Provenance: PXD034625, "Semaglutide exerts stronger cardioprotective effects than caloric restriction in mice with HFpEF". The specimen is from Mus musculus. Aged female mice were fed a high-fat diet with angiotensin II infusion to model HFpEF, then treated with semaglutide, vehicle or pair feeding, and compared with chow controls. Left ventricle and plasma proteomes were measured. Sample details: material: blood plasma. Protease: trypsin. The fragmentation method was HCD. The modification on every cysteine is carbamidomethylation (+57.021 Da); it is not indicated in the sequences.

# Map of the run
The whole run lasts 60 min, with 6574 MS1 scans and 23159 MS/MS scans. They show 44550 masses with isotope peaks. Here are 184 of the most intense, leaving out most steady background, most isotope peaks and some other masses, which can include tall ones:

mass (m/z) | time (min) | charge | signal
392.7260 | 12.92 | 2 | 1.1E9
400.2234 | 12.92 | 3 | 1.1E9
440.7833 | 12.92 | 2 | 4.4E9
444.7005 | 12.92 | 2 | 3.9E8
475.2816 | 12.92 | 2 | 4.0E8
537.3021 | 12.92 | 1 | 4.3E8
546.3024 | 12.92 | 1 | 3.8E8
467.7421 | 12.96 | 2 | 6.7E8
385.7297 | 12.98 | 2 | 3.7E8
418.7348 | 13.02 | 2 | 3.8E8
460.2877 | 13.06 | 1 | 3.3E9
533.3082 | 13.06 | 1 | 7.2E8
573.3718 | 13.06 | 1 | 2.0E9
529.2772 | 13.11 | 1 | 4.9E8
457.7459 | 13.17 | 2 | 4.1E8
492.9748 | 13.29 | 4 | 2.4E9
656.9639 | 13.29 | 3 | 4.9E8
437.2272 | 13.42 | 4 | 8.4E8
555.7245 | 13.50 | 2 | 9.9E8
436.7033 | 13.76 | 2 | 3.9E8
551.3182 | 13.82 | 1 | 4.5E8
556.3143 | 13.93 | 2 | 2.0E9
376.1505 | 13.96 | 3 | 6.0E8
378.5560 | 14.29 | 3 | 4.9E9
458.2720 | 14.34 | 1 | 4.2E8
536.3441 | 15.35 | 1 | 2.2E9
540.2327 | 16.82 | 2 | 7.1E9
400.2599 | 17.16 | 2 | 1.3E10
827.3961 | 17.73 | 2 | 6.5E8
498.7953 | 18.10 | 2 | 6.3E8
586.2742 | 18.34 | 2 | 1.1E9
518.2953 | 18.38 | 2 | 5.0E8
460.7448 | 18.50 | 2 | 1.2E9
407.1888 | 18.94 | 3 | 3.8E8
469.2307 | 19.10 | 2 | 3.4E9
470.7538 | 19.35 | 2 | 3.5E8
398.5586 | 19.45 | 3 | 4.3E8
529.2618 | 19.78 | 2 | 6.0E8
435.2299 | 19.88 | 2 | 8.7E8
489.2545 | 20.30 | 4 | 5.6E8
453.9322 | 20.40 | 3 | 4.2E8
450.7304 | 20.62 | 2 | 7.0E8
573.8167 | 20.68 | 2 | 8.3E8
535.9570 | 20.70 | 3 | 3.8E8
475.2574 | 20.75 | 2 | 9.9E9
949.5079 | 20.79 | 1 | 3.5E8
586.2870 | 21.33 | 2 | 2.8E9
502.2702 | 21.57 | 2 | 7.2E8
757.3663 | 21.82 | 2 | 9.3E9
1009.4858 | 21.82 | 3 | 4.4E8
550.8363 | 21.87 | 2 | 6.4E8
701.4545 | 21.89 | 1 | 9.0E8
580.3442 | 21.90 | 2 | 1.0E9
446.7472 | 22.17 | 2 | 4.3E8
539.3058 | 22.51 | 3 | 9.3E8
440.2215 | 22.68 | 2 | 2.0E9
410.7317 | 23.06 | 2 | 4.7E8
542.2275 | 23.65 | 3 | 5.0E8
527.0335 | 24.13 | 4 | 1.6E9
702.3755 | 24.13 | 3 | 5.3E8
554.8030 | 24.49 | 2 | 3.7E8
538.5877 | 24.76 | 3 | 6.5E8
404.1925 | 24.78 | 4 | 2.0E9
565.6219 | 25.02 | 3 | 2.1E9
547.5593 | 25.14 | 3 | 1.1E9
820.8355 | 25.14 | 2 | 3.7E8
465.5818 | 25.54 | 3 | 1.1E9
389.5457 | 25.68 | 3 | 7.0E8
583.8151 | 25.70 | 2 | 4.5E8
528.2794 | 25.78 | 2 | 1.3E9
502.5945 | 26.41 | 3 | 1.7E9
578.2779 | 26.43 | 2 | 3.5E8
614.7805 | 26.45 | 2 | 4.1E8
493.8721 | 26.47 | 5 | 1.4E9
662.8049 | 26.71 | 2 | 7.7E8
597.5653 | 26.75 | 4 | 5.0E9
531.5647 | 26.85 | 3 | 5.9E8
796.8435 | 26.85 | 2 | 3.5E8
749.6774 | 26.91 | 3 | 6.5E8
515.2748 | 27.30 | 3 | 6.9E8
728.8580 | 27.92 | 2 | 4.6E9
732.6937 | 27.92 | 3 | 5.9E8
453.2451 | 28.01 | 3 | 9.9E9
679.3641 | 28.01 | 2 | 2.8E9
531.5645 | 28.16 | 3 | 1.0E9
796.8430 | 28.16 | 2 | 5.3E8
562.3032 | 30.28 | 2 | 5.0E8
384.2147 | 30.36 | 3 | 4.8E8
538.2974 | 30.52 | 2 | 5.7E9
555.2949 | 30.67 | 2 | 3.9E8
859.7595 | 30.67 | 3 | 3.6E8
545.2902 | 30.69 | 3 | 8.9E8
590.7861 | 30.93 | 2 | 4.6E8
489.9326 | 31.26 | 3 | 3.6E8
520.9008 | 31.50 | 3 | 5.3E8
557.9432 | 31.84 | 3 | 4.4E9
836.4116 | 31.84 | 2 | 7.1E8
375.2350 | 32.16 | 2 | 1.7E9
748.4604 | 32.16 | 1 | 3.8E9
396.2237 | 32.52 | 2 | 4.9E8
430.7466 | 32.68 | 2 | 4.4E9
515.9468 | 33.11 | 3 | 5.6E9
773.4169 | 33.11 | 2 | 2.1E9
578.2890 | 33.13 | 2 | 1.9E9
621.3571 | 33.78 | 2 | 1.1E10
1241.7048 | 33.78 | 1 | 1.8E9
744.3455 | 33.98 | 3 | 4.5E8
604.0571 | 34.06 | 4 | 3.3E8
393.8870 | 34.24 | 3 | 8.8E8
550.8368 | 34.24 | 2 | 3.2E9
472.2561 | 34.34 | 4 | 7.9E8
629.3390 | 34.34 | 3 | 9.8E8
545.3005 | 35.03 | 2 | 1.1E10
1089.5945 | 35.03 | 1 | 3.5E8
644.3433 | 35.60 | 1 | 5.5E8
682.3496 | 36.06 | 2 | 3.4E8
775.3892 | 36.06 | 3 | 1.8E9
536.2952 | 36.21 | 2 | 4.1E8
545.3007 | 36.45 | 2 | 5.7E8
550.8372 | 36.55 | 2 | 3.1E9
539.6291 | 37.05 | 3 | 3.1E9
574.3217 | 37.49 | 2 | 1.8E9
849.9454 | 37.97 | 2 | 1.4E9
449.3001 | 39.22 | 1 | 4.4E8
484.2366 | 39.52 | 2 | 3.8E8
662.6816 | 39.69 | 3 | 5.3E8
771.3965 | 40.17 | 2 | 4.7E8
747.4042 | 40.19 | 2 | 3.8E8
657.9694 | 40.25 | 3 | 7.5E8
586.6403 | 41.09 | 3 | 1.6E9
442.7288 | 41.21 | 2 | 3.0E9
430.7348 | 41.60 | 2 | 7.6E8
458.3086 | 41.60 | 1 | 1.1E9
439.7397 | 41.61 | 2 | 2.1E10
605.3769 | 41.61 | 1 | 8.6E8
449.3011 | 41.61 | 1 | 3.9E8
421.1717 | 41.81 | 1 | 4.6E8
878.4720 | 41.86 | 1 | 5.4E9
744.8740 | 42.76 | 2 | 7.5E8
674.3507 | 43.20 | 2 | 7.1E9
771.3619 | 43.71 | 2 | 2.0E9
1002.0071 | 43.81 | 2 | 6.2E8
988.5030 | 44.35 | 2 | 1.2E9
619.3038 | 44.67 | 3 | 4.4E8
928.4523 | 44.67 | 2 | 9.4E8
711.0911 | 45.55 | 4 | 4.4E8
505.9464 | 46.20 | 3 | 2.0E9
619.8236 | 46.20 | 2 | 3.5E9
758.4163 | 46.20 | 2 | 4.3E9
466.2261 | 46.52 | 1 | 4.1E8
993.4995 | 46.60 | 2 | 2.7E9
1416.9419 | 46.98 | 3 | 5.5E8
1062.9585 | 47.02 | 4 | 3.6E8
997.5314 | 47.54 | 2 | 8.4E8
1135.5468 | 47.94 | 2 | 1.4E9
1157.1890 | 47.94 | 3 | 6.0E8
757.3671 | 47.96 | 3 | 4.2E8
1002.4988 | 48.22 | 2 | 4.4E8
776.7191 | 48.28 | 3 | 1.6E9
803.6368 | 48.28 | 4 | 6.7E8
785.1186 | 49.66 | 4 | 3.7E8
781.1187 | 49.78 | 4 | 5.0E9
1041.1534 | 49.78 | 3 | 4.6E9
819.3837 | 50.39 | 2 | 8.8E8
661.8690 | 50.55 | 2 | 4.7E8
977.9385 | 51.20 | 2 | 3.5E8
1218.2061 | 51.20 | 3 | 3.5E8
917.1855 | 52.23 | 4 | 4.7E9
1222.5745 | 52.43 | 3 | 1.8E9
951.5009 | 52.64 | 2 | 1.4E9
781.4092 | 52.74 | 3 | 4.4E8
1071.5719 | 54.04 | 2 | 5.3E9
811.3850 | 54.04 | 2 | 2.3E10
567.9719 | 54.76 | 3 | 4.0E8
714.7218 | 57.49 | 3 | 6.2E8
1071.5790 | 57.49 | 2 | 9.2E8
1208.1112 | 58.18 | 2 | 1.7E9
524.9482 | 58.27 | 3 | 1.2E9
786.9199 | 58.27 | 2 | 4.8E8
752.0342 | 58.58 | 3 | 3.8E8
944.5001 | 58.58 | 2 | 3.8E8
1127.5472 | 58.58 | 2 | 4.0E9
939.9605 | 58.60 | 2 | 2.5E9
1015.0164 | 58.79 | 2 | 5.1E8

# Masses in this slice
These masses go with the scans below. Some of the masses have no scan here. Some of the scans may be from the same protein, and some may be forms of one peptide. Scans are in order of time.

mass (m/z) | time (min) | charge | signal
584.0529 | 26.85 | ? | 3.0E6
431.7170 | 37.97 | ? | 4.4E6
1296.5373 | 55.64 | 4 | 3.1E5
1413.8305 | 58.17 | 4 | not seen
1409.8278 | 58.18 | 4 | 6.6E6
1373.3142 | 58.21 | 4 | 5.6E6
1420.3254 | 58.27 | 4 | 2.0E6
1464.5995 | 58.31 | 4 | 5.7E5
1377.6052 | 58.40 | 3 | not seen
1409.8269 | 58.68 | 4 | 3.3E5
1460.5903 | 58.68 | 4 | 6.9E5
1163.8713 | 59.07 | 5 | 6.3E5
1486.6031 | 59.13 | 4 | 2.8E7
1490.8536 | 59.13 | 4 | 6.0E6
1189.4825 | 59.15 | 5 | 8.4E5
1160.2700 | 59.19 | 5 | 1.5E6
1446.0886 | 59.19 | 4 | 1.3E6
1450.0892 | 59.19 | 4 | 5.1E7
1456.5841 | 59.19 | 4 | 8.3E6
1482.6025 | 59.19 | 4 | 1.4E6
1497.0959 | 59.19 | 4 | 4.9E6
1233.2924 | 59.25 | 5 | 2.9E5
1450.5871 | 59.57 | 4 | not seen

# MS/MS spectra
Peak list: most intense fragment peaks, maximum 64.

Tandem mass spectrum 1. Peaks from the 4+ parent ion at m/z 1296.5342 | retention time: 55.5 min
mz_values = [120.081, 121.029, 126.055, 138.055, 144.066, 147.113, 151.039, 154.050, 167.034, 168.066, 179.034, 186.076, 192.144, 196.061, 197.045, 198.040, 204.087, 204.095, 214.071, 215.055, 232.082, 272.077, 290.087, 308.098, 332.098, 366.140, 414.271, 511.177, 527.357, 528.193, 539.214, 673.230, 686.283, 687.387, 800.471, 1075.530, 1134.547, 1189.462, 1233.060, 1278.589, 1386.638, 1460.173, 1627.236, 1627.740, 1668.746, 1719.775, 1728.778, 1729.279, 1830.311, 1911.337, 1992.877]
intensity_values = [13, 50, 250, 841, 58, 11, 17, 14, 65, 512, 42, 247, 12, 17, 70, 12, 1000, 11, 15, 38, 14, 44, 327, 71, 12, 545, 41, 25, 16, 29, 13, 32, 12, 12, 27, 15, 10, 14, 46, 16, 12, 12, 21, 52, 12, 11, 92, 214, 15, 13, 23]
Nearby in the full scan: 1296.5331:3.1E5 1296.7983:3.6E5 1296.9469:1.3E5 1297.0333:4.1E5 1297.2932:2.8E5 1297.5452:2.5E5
Explained peaks: [(147.11, "y1"), (414.27, "y4"), (527.36, "y5"), (687.39, "y6"), (800.47, "y7"), (1075.53, "y9"), (539.21, "b4"), (686.28, "b5"), (1189.46, "b10"), (138.06, "HexNAc fragment"), (144.07, "HexNAc fragment"), (168.07, "HexNAc-2H2O"), (186.08, "HexNAc-H2O"), (204.09, "HexNAc"), (290.09, "NeuGc-H2O"), (308.10, "NeuGc"), (366.14, "HexHexNAc"), (528.19, "Hex2HexNAc"), (1627.24, "Y0++"), (1728.78, "Y1++"), (1830.31, "Y2++"), (1911.34, "Y3++"), (120.08, "imm. F"), (1627.74, "Y0++ isotope"), (1729.28, "Y1++ isotope")]
Sequence: FDEFFSQGCAPGYEKN(HexNAc4Hex5NeuGc1)STLCDLCIGPLK (90%)

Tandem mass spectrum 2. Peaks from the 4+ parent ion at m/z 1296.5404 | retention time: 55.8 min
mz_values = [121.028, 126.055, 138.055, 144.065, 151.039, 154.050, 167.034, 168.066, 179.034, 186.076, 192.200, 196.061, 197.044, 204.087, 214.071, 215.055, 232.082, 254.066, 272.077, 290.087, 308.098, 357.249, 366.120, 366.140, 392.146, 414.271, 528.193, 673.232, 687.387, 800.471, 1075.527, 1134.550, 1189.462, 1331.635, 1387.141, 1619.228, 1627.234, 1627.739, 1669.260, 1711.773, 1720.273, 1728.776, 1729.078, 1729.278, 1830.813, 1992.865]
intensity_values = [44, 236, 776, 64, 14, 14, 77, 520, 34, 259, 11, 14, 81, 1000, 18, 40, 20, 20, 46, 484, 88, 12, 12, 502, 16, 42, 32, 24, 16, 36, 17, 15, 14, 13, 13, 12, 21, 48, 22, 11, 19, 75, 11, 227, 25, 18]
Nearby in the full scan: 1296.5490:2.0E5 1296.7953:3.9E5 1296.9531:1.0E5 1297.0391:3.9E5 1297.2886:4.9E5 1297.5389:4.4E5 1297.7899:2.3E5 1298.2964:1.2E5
Explained peaks: [(357.25, "y3"), (414.27, "y4"), (687.39, "y6"), (800.47, "y7"), (1075.53, "y9"), (392.15, "b3"), (1189.46, "b10"), (138.06, "HexNAc fragment"), (144.07, "HexNAc fragment"), (168.07, "HexNAc-2H2O"), (186.08, "HexNAc-H2O"), (204.09, "HexNAc"), (290.09, "NeuGc-H2O"), (308.10, "NeuGc"), (366.14, "HexHexNAc"), (528.19, "Hex2HexNAc"), (1627.23, "Y0++"), (1728.78, "Y1++"), (1627.74, "Y0++ isotope"), (1729.28, "Y1++ isotope")]
Sequence: FDEFFSQGCAPGYEKN(HexNAc4Hex5NeuGc1)STLCDLCIGPLK (90%)

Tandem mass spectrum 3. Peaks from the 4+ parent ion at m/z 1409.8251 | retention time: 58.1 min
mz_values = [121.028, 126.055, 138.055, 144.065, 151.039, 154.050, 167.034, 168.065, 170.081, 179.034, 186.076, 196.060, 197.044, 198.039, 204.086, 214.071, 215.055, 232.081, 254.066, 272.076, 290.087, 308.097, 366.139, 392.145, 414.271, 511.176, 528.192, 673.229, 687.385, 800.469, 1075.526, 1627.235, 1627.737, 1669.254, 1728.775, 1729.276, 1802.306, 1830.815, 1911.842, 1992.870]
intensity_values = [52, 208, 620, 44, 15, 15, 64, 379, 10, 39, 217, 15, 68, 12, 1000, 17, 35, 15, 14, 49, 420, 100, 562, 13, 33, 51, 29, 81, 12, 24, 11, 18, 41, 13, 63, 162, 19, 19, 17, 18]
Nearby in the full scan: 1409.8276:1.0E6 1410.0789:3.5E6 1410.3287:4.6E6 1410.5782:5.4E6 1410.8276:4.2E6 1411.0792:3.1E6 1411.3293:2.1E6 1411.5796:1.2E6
Explained peaks: no assignments
Sequence: unidentified

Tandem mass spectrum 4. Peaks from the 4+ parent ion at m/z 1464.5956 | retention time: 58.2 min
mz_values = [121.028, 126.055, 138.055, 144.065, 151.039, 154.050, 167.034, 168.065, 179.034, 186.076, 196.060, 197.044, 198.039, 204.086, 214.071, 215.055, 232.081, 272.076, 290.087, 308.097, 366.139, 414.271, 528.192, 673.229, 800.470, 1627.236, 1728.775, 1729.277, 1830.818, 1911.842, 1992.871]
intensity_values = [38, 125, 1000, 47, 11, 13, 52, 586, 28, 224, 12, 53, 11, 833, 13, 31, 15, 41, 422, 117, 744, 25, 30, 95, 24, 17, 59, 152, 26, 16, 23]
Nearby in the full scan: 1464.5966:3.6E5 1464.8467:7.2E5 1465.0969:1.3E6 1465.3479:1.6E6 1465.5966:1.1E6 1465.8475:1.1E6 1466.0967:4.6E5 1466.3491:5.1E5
Explained peaks: no assignments
Sequence: unidentified

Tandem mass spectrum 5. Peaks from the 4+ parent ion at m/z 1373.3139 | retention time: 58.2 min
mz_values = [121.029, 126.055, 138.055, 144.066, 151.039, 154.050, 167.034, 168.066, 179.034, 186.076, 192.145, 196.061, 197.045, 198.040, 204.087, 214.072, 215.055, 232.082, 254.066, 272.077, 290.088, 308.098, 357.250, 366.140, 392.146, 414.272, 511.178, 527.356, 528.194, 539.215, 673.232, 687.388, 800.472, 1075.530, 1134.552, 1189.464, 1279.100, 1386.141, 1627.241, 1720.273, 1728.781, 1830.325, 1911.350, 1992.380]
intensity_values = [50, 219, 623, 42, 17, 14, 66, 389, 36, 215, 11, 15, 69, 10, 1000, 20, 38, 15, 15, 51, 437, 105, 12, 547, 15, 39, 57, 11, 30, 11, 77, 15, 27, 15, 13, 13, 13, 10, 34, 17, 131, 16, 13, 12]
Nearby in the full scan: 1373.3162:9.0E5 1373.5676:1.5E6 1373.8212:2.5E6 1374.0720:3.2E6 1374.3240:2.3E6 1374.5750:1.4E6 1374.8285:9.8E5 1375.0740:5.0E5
Explained peaks: [(357.25, "y3"), (414.27, "y4"), (527.36, "y5"), (687.39, "y6"), (800.47, "y7"), (1075.53, "y9"), (392.15, "b3"), (539.22, "b4"), (1189.46, "b10"), (138.06, "HexNAc fragment"), (144.07, "HexNAc fragment"), (168.07, "HexNAc-2H2O"), (186.08, "HexNAc-H2O"), (204.09, "HexNAc"), (290.09, "NeuGc-H2O"), (308.10, "NeuGc"), (366.14, "HexHexNAc"), (528.19, "Hex2HexNAc"), (1627.24, "Y0++"), (1728.78, "Y1++"), (1830.33, "Y2++"), (1911.35, "Y3++"), (1992.38, "Y4++")]
Sequence: FDEFFSQGCAPGYEKN(HexNAc4Hex5NeuGc2)STLCDLCIGPLK (90%)

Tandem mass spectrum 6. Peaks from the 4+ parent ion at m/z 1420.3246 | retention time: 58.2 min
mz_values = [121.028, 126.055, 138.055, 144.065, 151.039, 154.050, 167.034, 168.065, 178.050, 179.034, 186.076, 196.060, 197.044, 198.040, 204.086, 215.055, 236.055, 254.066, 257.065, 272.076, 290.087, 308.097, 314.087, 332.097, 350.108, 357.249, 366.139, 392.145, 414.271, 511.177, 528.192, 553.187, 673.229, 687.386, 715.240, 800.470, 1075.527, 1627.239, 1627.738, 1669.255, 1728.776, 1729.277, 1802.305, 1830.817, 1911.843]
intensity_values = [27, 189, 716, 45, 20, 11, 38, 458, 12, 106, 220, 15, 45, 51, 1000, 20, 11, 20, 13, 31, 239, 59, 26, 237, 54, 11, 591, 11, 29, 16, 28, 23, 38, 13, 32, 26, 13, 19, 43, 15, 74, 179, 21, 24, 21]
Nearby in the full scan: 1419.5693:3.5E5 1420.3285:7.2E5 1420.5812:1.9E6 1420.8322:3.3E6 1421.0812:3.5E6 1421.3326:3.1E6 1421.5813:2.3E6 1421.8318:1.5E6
Explained peaks: [(357.25, "y3"), (414.27, "y4"), (687.39, "y6"), (800.47, "y7"), (1075.53, "y9"), (392.15, "b3"), (138.06, "HexNAc fragment"), (144.07, "HexNAc fragment"), (168.07, "HexNAc-2H2O"), (186.08, "HexNAc-H2O"), (204.09, "HexNAc"), (366.14, "HexHexNAc"), (528.19, "Hex2HexNAc"), (1627.24, "Y0++"), (1728.78, "Y1++"), (1627.74, "Y0++ isotope"), (1729.28, "Y1++ isotope")]
Sequence: FDEFFSQGCAPGYEKNSTLCDLCIGPLK, glycosylated (about 2425 Da of glycan, composition uncertain) (90%)

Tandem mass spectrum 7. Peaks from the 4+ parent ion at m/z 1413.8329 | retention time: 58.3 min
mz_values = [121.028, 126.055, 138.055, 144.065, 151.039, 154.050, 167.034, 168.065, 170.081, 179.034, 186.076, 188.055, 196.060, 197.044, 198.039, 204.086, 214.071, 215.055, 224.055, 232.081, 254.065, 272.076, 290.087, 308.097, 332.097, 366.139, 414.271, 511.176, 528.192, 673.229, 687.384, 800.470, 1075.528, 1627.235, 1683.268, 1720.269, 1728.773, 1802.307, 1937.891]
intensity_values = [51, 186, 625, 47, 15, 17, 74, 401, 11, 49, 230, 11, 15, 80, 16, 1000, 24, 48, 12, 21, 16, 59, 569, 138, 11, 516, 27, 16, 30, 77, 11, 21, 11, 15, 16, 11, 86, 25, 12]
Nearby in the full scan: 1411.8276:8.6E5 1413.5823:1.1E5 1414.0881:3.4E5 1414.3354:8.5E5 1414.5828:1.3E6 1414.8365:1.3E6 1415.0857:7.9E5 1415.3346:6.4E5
Explained peaks: no assignments
Sequence: unassigned

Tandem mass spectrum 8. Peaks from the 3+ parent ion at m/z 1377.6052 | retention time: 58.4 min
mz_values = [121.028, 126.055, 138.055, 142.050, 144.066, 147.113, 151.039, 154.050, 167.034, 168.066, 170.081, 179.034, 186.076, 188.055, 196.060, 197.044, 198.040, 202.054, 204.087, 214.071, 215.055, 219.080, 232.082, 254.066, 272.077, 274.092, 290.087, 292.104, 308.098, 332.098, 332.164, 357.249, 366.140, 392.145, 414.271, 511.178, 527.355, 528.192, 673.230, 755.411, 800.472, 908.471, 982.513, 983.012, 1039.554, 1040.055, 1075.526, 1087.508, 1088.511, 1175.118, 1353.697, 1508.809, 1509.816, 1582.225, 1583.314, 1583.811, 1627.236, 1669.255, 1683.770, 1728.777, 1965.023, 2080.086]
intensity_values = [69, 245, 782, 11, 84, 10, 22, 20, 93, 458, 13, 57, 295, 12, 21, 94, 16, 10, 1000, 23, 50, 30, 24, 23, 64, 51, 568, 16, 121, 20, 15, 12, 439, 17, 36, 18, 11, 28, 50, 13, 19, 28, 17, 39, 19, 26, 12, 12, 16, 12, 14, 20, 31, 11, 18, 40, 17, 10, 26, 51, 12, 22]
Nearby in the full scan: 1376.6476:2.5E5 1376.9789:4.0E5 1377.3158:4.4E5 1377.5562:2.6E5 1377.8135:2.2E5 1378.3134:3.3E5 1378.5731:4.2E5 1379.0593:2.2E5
Explained peaks: [(147.11, "y1"), (357.25, "y3"), (414.27, "y4"), (527.36, "y5"), (800.47, "y7"), (1075.53, "y9"), (392.15, "b3"), (138.06, "HexNAc fragment"), (144.07, "HexNAc fragment"), (168.07, "HexNAc-2H2O"), (186.08, "HexNAc-H2O"), (204.09, "HexNAc"), (366.14, "HexHexNAc"), (528.19, "Hex2HexNAc"), (1627.24, "Y0++"), (1728.78, "Y1++")]
Sequence: FDEFFSQGCAPGYEKNSTLCDLCIGPLK plus an N-glycan near 876 Da; its composition is open, taking the precursor as the M+1 isotope peak (90%)

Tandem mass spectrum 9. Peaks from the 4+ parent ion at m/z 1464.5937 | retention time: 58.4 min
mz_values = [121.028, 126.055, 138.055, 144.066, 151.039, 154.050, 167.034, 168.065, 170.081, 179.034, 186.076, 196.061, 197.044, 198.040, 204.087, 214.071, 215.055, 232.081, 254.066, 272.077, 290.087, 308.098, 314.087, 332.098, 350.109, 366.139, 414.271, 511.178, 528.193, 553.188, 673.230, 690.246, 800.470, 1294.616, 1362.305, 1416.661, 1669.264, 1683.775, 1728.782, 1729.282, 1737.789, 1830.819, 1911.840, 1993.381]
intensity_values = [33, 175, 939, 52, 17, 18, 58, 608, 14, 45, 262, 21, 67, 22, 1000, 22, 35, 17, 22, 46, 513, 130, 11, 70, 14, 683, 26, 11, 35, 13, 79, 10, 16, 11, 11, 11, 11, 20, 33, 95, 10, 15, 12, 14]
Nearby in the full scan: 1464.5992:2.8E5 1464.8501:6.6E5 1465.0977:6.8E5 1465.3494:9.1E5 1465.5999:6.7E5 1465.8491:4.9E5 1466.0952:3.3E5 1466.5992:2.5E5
Explained peaks: no assignments
Sequence: unknown

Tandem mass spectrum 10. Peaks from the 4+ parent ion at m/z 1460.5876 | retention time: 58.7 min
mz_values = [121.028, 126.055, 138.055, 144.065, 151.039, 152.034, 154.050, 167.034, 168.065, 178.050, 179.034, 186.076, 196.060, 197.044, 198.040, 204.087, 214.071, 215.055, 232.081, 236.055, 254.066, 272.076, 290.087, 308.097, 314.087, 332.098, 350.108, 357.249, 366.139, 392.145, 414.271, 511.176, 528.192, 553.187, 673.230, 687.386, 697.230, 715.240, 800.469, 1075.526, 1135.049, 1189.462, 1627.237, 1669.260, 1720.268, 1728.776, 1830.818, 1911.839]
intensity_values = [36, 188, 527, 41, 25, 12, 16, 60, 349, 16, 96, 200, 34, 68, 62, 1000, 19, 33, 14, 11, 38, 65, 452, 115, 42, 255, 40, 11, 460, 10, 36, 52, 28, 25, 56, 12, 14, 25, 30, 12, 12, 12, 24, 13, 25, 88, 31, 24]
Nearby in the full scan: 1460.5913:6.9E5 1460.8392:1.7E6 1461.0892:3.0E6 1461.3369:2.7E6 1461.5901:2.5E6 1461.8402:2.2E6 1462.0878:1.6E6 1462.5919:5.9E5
Explained peaks: [(357.25, "y3"), (414.27, "y4"), (687.39, "y6"), (800.47, "y7"), (1075.53, "y9"), (392.15, "b3"), (1189.46, "b10"), (138.06, "HexNAc fragment"), (144.07, "HexNAc fragment"), (168.07, "HexNAc-2H2O"), (186.08, "HexNAc-H2O"), (204.09, "HexNAc"), (290.09, "NeuGc-H2O"), (308.10, "NeuGc"), (366.14, "HexHexNAc"), (528.19, "Hex2HexNAc"), (1627.24, "Y0++"), (1728.78, "Y1++")]
Sequence: FDEFFSQGCAPGYEKNSTLCDLCIGPLK with an N-glycan of about 2586 Da, composition not settled (90%)

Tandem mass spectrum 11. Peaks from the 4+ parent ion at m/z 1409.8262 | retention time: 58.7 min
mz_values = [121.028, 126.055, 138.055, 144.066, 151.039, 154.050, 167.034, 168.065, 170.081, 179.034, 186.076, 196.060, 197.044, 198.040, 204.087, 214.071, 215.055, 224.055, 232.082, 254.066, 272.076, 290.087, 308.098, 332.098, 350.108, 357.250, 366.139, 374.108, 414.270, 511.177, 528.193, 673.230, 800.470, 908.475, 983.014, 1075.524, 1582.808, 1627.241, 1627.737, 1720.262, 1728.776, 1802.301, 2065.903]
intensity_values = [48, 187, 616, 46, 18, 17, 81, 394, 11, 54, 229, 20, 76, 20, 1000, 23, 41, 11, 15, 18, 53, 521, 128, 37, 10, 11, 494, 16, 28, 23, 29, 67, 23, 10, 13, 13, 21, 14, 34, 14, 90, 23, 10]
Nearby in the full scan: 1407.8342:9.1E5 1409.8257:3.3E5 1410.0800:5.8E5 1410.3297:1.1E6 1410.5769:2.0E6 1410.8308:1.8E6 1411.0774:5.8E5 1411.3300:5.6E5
Explained peaks: no assignments
Sequence: not identified

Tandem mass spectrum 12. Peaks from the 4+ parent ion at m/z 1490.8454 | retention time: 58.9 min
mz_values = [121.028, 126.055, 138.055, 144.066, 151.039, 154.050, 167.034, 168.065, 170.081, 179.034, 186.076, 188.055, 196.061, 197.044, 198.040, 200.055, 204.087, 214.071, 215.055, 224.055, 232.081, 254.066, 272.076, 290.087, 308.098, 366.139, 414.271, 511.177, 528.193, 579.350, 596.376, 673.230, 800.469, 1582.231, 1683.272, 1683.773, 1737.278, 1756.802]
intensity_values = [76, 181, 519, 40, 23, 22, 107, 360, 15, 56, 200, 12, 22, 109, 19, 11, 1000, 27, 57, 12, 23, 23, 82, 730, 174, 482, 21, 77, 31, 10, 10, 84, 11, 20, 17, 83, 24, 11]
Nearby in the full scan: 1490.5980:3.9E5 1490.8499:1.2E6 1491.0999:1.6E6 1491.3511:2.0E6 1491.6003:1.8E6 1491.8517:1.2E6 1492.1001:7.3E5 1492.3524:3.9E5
Explained peaks: no assignments
Sequence: unidentified

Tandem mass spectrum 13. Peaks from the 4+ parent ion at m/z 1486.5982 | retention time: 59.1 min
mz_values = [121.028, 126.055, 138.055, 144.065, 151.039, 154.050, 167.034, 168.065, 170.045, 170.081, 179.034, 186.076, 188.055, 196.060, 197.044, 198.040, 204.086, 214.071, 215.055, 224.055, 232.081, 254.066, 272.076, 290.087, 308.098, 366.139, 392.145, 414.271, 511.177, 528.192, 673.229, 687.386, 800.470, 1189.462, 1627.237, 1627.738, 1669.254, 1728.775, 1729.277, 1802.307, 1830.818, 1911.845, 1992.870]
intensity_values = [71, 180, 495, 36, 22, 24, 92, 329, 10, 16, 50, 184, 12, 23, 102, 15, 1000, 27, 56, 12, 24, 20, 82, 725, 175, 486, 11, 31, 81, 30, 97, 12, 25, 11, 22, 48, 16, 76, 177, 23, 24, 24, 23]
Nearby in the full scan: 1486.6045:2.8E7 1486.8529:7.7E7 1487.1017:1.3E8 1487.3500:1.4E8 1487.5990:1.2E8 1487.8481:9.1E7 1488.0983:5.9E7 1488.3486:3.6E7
Explained peaks: no assignments
Sequence: unassigned

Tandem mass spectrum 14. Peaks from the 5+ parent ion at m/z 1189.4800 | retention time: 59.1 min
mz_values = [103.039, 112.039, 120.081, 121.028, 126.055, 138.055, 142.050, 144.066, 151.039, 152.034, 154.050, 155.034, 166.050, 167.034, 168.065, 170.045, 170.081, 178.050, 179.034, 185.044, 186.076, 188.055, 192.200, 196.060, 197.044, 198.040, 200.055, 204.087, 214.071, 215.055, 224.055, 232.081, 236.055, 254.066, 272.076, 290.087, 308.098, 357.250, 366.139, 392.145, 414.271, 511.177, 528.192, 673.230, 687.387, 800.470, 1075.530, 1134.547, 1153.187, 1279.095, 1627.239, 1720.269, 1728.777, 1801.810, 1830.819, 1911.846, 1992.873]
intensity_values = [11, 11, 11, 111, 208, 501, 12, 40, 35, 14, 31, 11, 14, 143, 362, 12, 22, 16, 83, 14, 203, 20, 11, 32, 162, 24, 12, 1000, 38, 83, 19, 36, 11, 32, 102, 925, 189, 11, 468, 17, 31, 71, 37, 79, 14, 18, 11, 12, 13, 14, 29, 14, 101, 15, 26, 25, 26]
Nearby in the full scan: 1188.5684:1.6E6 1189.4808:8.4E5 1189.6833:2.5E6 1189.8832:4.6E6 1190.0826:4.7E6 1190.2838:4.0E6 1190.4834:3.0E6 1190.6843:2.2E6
Explained peaks: [(357.25, "y3"), (414.27, "y4"), (687.39, "y6"), (800.47, "y7"), (1075.53, "y9"), (392.15, "b3"), (138.06, "HexNAc fragment"), (144.07, "HexNAc fragment"), (168.07, "HexNAc-2H2O"), (186.08, "HexNAc-H2O"), (204.09, "HexNAc"), (290.09, "NeuGc-H2O"), (308.10, "NeuGc"), (366.14, "HexHexNAc"), (528.19, "Hex2HexNAc"), (1627.24, "Y0++"), (1728.78, "Y1++"), (1801.81, "Y1+Fuc++"), (120.08, "imm. F")]
Sequence: FDEFFSQGCAPGYEKN(HexNAc4Hex5Fuc1NeuGc3)STLCDLCIGPLK (90%)

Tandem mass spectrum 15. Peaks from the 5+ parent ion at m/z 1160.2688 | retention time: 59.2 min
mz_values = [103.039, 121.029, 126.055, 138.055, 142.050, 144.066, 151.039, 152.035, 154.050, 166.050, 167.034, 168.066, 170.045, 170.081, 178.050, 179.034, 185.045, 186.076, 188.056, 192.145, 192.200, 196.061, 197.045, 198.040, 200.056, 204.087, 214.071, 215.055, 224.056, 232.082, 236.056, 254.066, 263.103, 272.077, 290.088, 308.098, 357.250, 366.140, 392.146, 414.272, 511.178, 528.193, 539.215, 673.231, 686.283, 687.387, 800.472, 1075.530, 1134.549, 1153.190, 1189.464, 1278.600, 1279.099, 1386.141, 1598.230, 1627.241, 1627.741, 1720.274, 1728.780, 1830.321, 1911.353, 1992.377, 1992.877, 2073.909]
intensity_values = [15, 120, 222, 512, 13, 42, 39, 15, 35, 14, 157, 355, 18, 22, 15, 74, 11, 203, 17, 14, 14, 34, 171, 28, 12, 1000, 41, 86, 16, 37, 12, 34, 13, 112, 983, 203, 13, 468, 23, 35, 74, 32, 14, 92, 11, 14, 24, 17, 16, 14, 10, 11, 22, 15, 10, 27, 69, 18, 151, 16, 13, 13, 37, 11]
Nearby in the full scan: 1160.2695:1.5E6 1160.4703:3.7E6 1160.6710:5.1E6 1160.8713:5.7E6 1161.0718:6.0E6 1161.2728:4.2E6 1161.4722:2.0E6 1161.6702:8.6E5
Explained peaks: [(357.25, "y3"), (414.27, "y4"), (687.39, "y6"), (800.47, "y7"), (1075.53, "y9"), (263.10, "b2"), (392.15, "b3"), (539.22, "b4"), (686.28, "b5"), (1189.46, "b10"), (138.06, "HexNAc fragment"), (144.07, "HexNAc fragment"), (168.07, "HexNAc-2H2O"), (186.08, "HexNAc-H2O"), (204.09, "HexNAc"), (290.09, "NeuGc-H2O"), (308.10, "NeuGc"), (366.14, "HexHexNAc"), (528.19, "Hex2HexNAc"), (1627.24, "Y0++"), (1728.78, "Y1++"), (1830.32, "Y2++"), (1911.35, "Y3++"), (1992.38, "Y4++"), (1627.74, "Y0++ isotope"), (1992.88, "Y4++ isotope")]
Sequence: FDEFFSQGCAPGYEKN(HexNAc4Hex5NeuGc3)STLCDLCIGPLK (90%)

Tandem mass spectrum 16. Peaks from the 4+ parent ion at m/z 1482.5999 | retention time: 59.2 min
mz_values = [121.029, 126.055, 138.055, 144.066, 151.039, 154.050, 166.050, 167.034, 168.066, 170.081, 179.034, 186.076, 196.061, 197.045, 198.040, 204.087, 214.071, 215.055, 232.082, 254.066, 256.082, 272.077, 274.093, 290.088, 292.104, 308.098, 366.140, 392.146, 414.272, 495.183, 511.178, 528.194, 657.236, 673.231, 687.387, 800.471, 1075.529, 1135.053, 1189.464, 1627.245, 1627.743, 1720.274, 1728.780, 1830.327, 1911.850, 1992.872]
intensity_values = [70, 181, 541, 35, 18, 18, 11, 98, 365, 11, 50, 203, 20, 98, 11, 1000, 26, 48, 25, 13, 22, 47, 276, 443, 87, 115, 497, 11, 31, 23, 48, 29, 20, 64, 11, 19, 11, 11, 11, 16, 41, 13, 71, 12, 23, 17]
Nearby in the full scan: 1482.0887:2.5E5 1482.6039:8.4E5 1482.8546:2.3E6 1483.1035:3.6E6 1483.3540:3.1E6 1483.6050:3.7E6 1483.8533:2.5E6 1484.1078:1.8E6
Explained peaks: [(414.27, "y4"), (687.39, "y6"), (800.47, "y7"), (1075.53, "y9"), (392.15, "b3"), (1189.46, "b10"), (138.06, "HexNAc fragment"), (144.07, "HexNAc fragment"), (168.07, "HexNAc-2H2O"), (186.08, "HexNAc-H2O"), (204.09, "HexNAc"), (274.09, "NeuAc-H2O"), (290.09, "NeuGc-H2O"), (292.10, "NeuAc"), (308.10, "NeuGc"), (366.14, "HexHexNAc"), (528.19, "Hex2HexNAc"), (657.24, "HexHexNAcNeuAc"), (1627.25, "Y0++"), (1728.78, "Y1++"), (1830.33, "Y2++"), (1627.74, "Y0++ isotope")]
Sequence: FDEFFSQGCAPGYEKN(HexNAc4Hex6NeuAc2NeuGc1)STLCDLCIGPLK (90%)

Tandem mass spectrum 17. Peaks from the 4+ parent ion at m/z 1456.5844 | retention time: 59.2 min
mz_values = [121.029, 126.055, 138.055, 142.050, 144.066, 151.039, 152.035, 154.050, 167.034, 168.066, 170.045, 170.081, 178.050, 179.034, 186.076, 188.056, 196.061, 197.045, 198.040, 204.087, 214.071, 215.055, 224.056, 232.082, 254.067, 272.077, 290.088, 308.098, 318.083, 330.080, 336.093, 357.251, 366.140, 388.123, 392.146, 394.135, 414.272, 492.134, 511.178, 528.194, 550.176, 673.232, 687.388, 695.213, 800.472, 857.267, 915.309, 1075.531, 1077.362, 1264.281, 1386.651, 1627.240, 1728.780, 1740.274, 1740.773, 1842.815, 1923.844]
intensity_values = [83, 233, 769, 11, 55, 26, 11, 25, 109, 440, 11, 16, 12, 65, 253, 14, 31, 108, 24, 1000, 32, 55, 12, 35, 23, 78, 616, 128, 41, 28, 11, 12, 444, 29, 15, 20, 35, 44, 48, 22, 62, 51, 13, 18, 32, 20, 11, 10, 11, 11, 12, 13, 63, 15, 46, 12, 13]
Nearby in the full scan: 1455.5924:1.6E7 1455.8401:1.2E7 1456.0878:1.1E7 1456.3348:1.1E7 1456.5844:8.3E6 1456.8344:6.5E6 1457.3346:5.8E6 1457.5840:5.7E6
Explained peaks: [(357.25, "y3"), (414.27, "y4"), (687.39, "y6"), (800.47, "y7"), (1075.53, "y9"), (392.15, "b3"), (138.06, "HexNAc fragment"), (144.07, "HexNAc fragment"), (168.07, "HexNAc-2H2O"), (186.08, "HexNAc-H2O"), (204.09, "HexNAc"), (366.14, "HexHexNAc"), (528.19, "Hex2HexNAc"), (1627.24, "Y0++"), (1728.78, "Y1++")]
Sequence: FDEFFSQGCAPGYEKNSTLCDLCIGPLK plus an N-glycan near 2570 Da; its composition is open (90%)

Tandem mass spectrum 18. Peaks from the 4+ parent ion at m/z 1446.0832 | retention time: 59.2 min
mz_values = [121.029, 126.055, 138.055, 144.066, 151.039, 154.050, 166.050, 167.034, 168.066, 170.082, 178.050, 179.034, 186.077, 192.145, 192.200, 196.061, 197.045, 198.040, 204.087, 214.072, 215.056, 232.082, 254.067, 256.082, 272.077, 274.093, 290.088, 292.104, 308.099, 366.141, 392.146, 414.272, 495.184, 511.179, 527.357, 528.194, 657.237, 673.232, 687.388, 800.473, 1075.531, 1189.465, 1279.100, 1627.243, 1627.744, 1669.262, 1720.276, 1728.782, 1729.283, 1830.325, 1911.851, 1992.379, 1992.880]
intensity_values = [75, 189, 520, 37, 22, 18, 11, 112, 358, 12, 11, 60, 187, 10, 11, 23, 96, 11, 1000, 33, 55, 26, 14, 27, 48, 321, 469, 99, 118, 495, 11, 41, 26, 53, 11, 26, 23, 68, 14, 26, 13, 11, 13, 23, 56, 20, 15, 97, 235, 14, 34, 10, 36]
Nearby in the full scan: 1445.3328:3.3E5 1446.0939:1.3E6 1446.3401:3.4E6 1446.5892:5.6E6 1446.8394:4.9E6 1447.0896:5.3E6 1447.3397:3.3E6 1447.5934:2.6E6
Explained peaks: [(414.27, "y4"), (527.36, "y5"), (687.39, "y6"), (800.47, "y7"), (1075.53, "y9"), (392.15, "b3"), (1189.47, "b10"), (138.06, "HexNAc fragment"), (144.07, "HexNAc fragment"), (168.07, "HexNAc-2H2O"), (186.08, "HexNAc-H2O"), (204.09, "HexNAc"), (274.09, "NeuAc-H2O"), (290.09, "NeuGc-H2O"), (292.10, "NeuAc"), (308.10, "NeuGc"), (366.14, "HexHexNAc"), (528.19, "Hex2HexNAc"), (657.24, "HexHexNAcNeuAc"), (1627.24, "Y0++"), (1728.78, "Y1++"), (1830.33, "Y2++"), (1992.38, "Y4++"), (1627.74, "Y0++ isotope"), (1729.28, "Y1++ isotope"), (1992.88, "Y4++ isotope")]
Sequence: FDEFFSQGCAPGYEKN(HexNAc4Hex5NeuAc1NeuGc2)STLCDLCIGPLK (90%)

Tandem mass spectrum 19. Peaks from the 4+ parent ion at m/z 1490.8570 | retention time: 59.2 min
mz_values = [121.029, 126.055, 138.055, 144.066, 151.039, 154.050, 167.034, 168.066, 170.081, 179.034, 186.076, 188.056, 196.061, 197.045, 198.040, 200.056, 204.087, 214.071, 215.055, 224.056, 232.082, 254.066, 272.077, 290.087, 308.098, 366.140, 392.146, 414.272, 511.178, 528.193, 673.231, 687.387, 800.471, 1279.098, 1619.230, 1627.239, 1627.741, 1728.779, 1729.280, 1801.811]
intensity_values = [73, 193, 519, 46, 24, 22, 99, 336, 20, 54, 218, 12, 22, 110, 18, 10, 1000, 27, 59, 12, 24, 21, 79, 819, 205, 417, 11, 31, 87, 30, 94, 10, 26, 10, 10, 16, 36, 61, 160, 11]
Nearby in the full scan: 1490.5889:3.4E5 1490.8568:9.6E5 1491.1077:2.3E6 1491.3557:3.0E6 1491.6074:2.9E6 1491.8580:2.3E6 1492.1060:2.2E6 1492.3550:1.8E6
Explained peaks: no assignments
Sequence: none found

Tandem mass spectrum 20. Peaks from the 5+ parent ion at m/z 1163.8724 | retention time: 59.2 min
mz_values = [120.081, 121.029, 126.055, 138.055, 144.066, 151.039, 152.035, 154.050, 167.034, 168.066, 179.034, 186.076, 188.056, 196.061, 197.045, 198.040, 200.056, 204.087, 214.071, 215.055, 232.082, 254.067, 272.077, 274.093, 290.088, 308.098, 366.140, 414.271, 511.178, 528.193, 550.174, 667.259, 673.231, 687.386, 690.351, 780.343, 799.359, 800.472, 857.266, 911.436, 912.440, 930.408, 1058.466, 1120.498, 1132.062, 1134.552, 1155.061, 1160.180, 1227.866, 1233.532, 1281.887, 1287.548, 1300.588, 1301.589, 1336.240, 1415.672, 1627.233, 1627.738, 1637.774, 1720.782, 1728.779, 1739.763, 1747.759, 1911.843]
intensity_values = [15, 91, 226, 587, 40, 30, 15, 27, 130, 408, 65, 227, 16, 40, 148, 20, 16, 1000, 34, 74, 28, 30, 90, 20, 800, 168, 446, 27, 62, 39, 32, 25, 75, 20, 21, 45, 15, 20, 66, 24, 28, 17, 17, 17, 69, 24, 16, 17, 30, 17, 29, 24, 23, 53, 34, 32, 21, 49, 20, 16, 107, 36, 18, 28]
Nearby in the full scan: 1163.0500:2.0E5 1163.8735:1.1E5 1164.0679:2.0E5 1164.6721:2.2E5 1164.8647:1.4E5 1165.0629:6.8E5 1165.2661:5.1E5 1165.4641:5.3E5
Explained peaks: no assignments
Sequence: unassigned

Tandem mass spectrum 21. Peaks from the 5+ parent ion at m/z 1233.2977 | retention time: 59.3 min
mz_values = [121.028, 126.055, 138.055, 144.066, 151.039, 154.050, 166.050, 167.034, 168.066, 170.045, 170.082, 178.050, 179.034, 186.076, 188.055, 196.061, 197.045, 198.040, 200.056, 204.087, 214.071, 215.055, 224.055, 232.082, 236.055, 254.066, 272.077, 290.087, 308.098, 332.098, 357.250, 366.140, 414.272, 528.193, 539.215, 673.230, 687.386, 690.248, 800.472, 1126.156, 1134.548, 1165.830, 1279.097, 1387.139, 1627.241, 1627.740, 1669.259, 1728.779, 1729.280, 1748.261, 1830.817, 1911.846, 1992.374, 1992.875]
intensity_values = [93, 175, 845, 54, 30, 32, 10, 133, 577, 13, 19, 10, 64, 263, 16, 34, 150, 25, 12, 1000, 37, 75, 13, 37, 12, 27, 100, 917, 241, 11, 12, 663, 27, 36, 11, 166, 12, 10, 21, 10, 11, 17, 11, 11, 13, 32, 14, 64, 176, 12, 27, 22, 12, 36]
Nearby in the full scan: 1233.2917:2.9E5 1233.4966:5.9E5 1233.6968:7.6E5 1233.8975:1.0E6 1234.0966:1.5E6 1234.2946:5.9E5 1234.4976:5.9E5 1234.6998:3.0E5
Explained peaks: no assignments
Sequence: unassigned

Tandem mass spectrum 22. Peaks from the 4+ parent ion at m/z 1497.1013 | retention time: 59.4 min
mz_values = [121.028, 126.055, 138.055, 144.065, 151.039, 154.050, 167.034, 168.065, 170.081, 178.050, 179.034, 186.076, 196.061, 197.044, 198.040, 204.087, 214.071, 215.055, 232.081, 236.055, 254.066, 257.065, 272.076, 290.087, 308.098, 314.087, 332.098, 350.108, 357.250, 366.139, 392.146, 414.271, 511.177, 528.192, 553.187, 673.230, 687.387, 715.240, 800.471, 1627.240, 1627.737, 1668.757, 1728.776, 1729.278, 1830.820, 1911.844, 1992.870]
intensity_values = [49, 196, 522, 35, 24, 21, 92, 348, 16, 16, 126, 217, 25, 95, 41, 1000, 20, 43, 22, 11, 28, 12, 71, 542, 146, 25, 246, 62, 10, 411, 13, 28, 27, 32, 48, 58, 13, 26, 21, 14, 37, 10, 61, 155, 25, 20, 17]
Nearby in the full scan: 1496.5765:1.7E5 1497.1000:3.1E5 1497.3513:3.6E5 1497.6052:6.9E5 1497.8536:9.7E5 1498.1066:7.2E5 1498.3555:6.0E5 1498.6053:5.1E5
Explained peaks: no assignments
Sequence: no reliable match

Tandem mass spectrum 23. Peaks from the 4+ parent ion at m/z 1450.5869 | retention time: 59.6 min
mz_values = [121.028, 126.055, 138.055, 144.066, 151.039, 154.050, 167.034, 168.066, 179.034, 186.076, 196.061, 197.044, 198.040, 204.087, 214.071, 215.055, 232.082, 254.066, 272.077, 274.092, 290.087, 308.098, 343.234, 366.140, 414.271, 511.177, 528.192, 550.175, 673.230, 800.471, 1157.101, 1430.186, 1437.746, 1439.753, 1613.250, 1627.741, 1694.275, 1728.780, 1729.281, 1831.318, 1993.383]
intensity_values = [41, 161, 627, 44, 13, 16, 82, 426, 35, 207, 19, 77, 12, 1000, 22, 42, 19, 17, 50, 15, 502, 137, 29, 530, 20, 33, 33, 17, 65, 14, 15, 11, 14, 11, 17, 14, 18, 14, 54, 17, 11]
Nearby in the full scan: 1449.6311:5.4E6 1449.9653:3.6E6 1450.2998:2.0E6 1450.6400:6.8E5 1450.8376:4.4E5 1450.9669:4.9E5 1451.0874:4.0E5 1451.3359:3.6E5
Explained peaks: no assignments
Sequence: unassigned

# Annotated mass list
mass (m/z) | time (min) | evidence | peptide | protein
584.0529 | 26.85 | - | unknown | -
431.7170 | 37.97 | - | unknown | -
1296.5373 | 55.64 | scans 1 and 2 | FDEFFSQGCAPGYEKN(HexNAc4Hex5NeuGc1)STLCDLCIGPLK | Tf
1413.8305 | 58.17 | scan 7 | unknown | -
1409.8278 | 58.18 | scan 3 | unknown | -
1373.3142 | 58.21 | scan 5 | FDEFFSQGCAPGYEKN(HexNAc4Hex5NeuGc2)STLCDLCIGPLK | Tf
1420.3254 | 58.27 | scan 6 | FDEFFSQGCAPGYEKNSTLCDLCIGPLK, glycosylated (about 2425 Da of glycan, composition uncertain) | Tf
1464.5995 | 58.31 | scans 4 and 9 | unknown | -
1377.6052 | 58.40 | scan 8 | FDEFFSQGCAPGYEKNSTLCDLCIGPLK, glycosylated (about 876 Da of glycan, composition uncertain), taking the precursor as the M+1 isotope peak | Tf
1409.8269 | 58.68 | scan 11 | unknown | -
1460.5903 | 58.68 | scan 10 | FDEFFSQGCAPGYEKNSTLCDLCIGPLK with an N-glycan of about 2586 Da, composition not settled | Tf
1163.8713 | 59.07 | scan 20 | unknown | -
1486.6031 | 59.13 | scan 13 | unknown | -
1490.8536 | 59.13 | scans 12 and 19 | unknown | -
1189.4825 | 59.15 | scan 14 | FDEFFSQGCAPGYEKN(HexNAc4Hex5Fuc1NeuGc3)STLCDLCIGPLK | Tf
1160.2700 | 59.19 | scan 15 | FDEFFSQGCAPGYEKN(HexNAc4Hex5NeuGc3)STLCDLCIGPLK | Tf
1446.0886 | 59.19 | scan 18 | FDEFFSQGCAPGYEKN(HexNAc4Hex5NeuAc1NeuGc2)STLCDLCIGPLK | Tf
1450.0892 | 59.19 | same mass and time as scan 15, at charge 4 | FDEFFSQGCAPGYEKN(HexNAc4Hex5NeuGc3)STLCDLCIGPLK | Tf
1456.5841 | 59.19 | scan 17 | FDEFFSQGCAPGYEKNSTLCDLCIGPLK with an N-glycan of about 2570 Da, composition not settled | Tf
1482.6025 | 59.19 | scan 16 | FDEFFSQGCAPGYEKN(HexNAc4Hex6NeuAc2NeuGc1)STLCDLCIGPLK | Tf
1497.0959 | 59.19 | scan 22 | unknown | -
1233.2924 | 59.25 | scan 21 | unknown | -
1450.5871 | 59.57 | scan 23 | unknown | -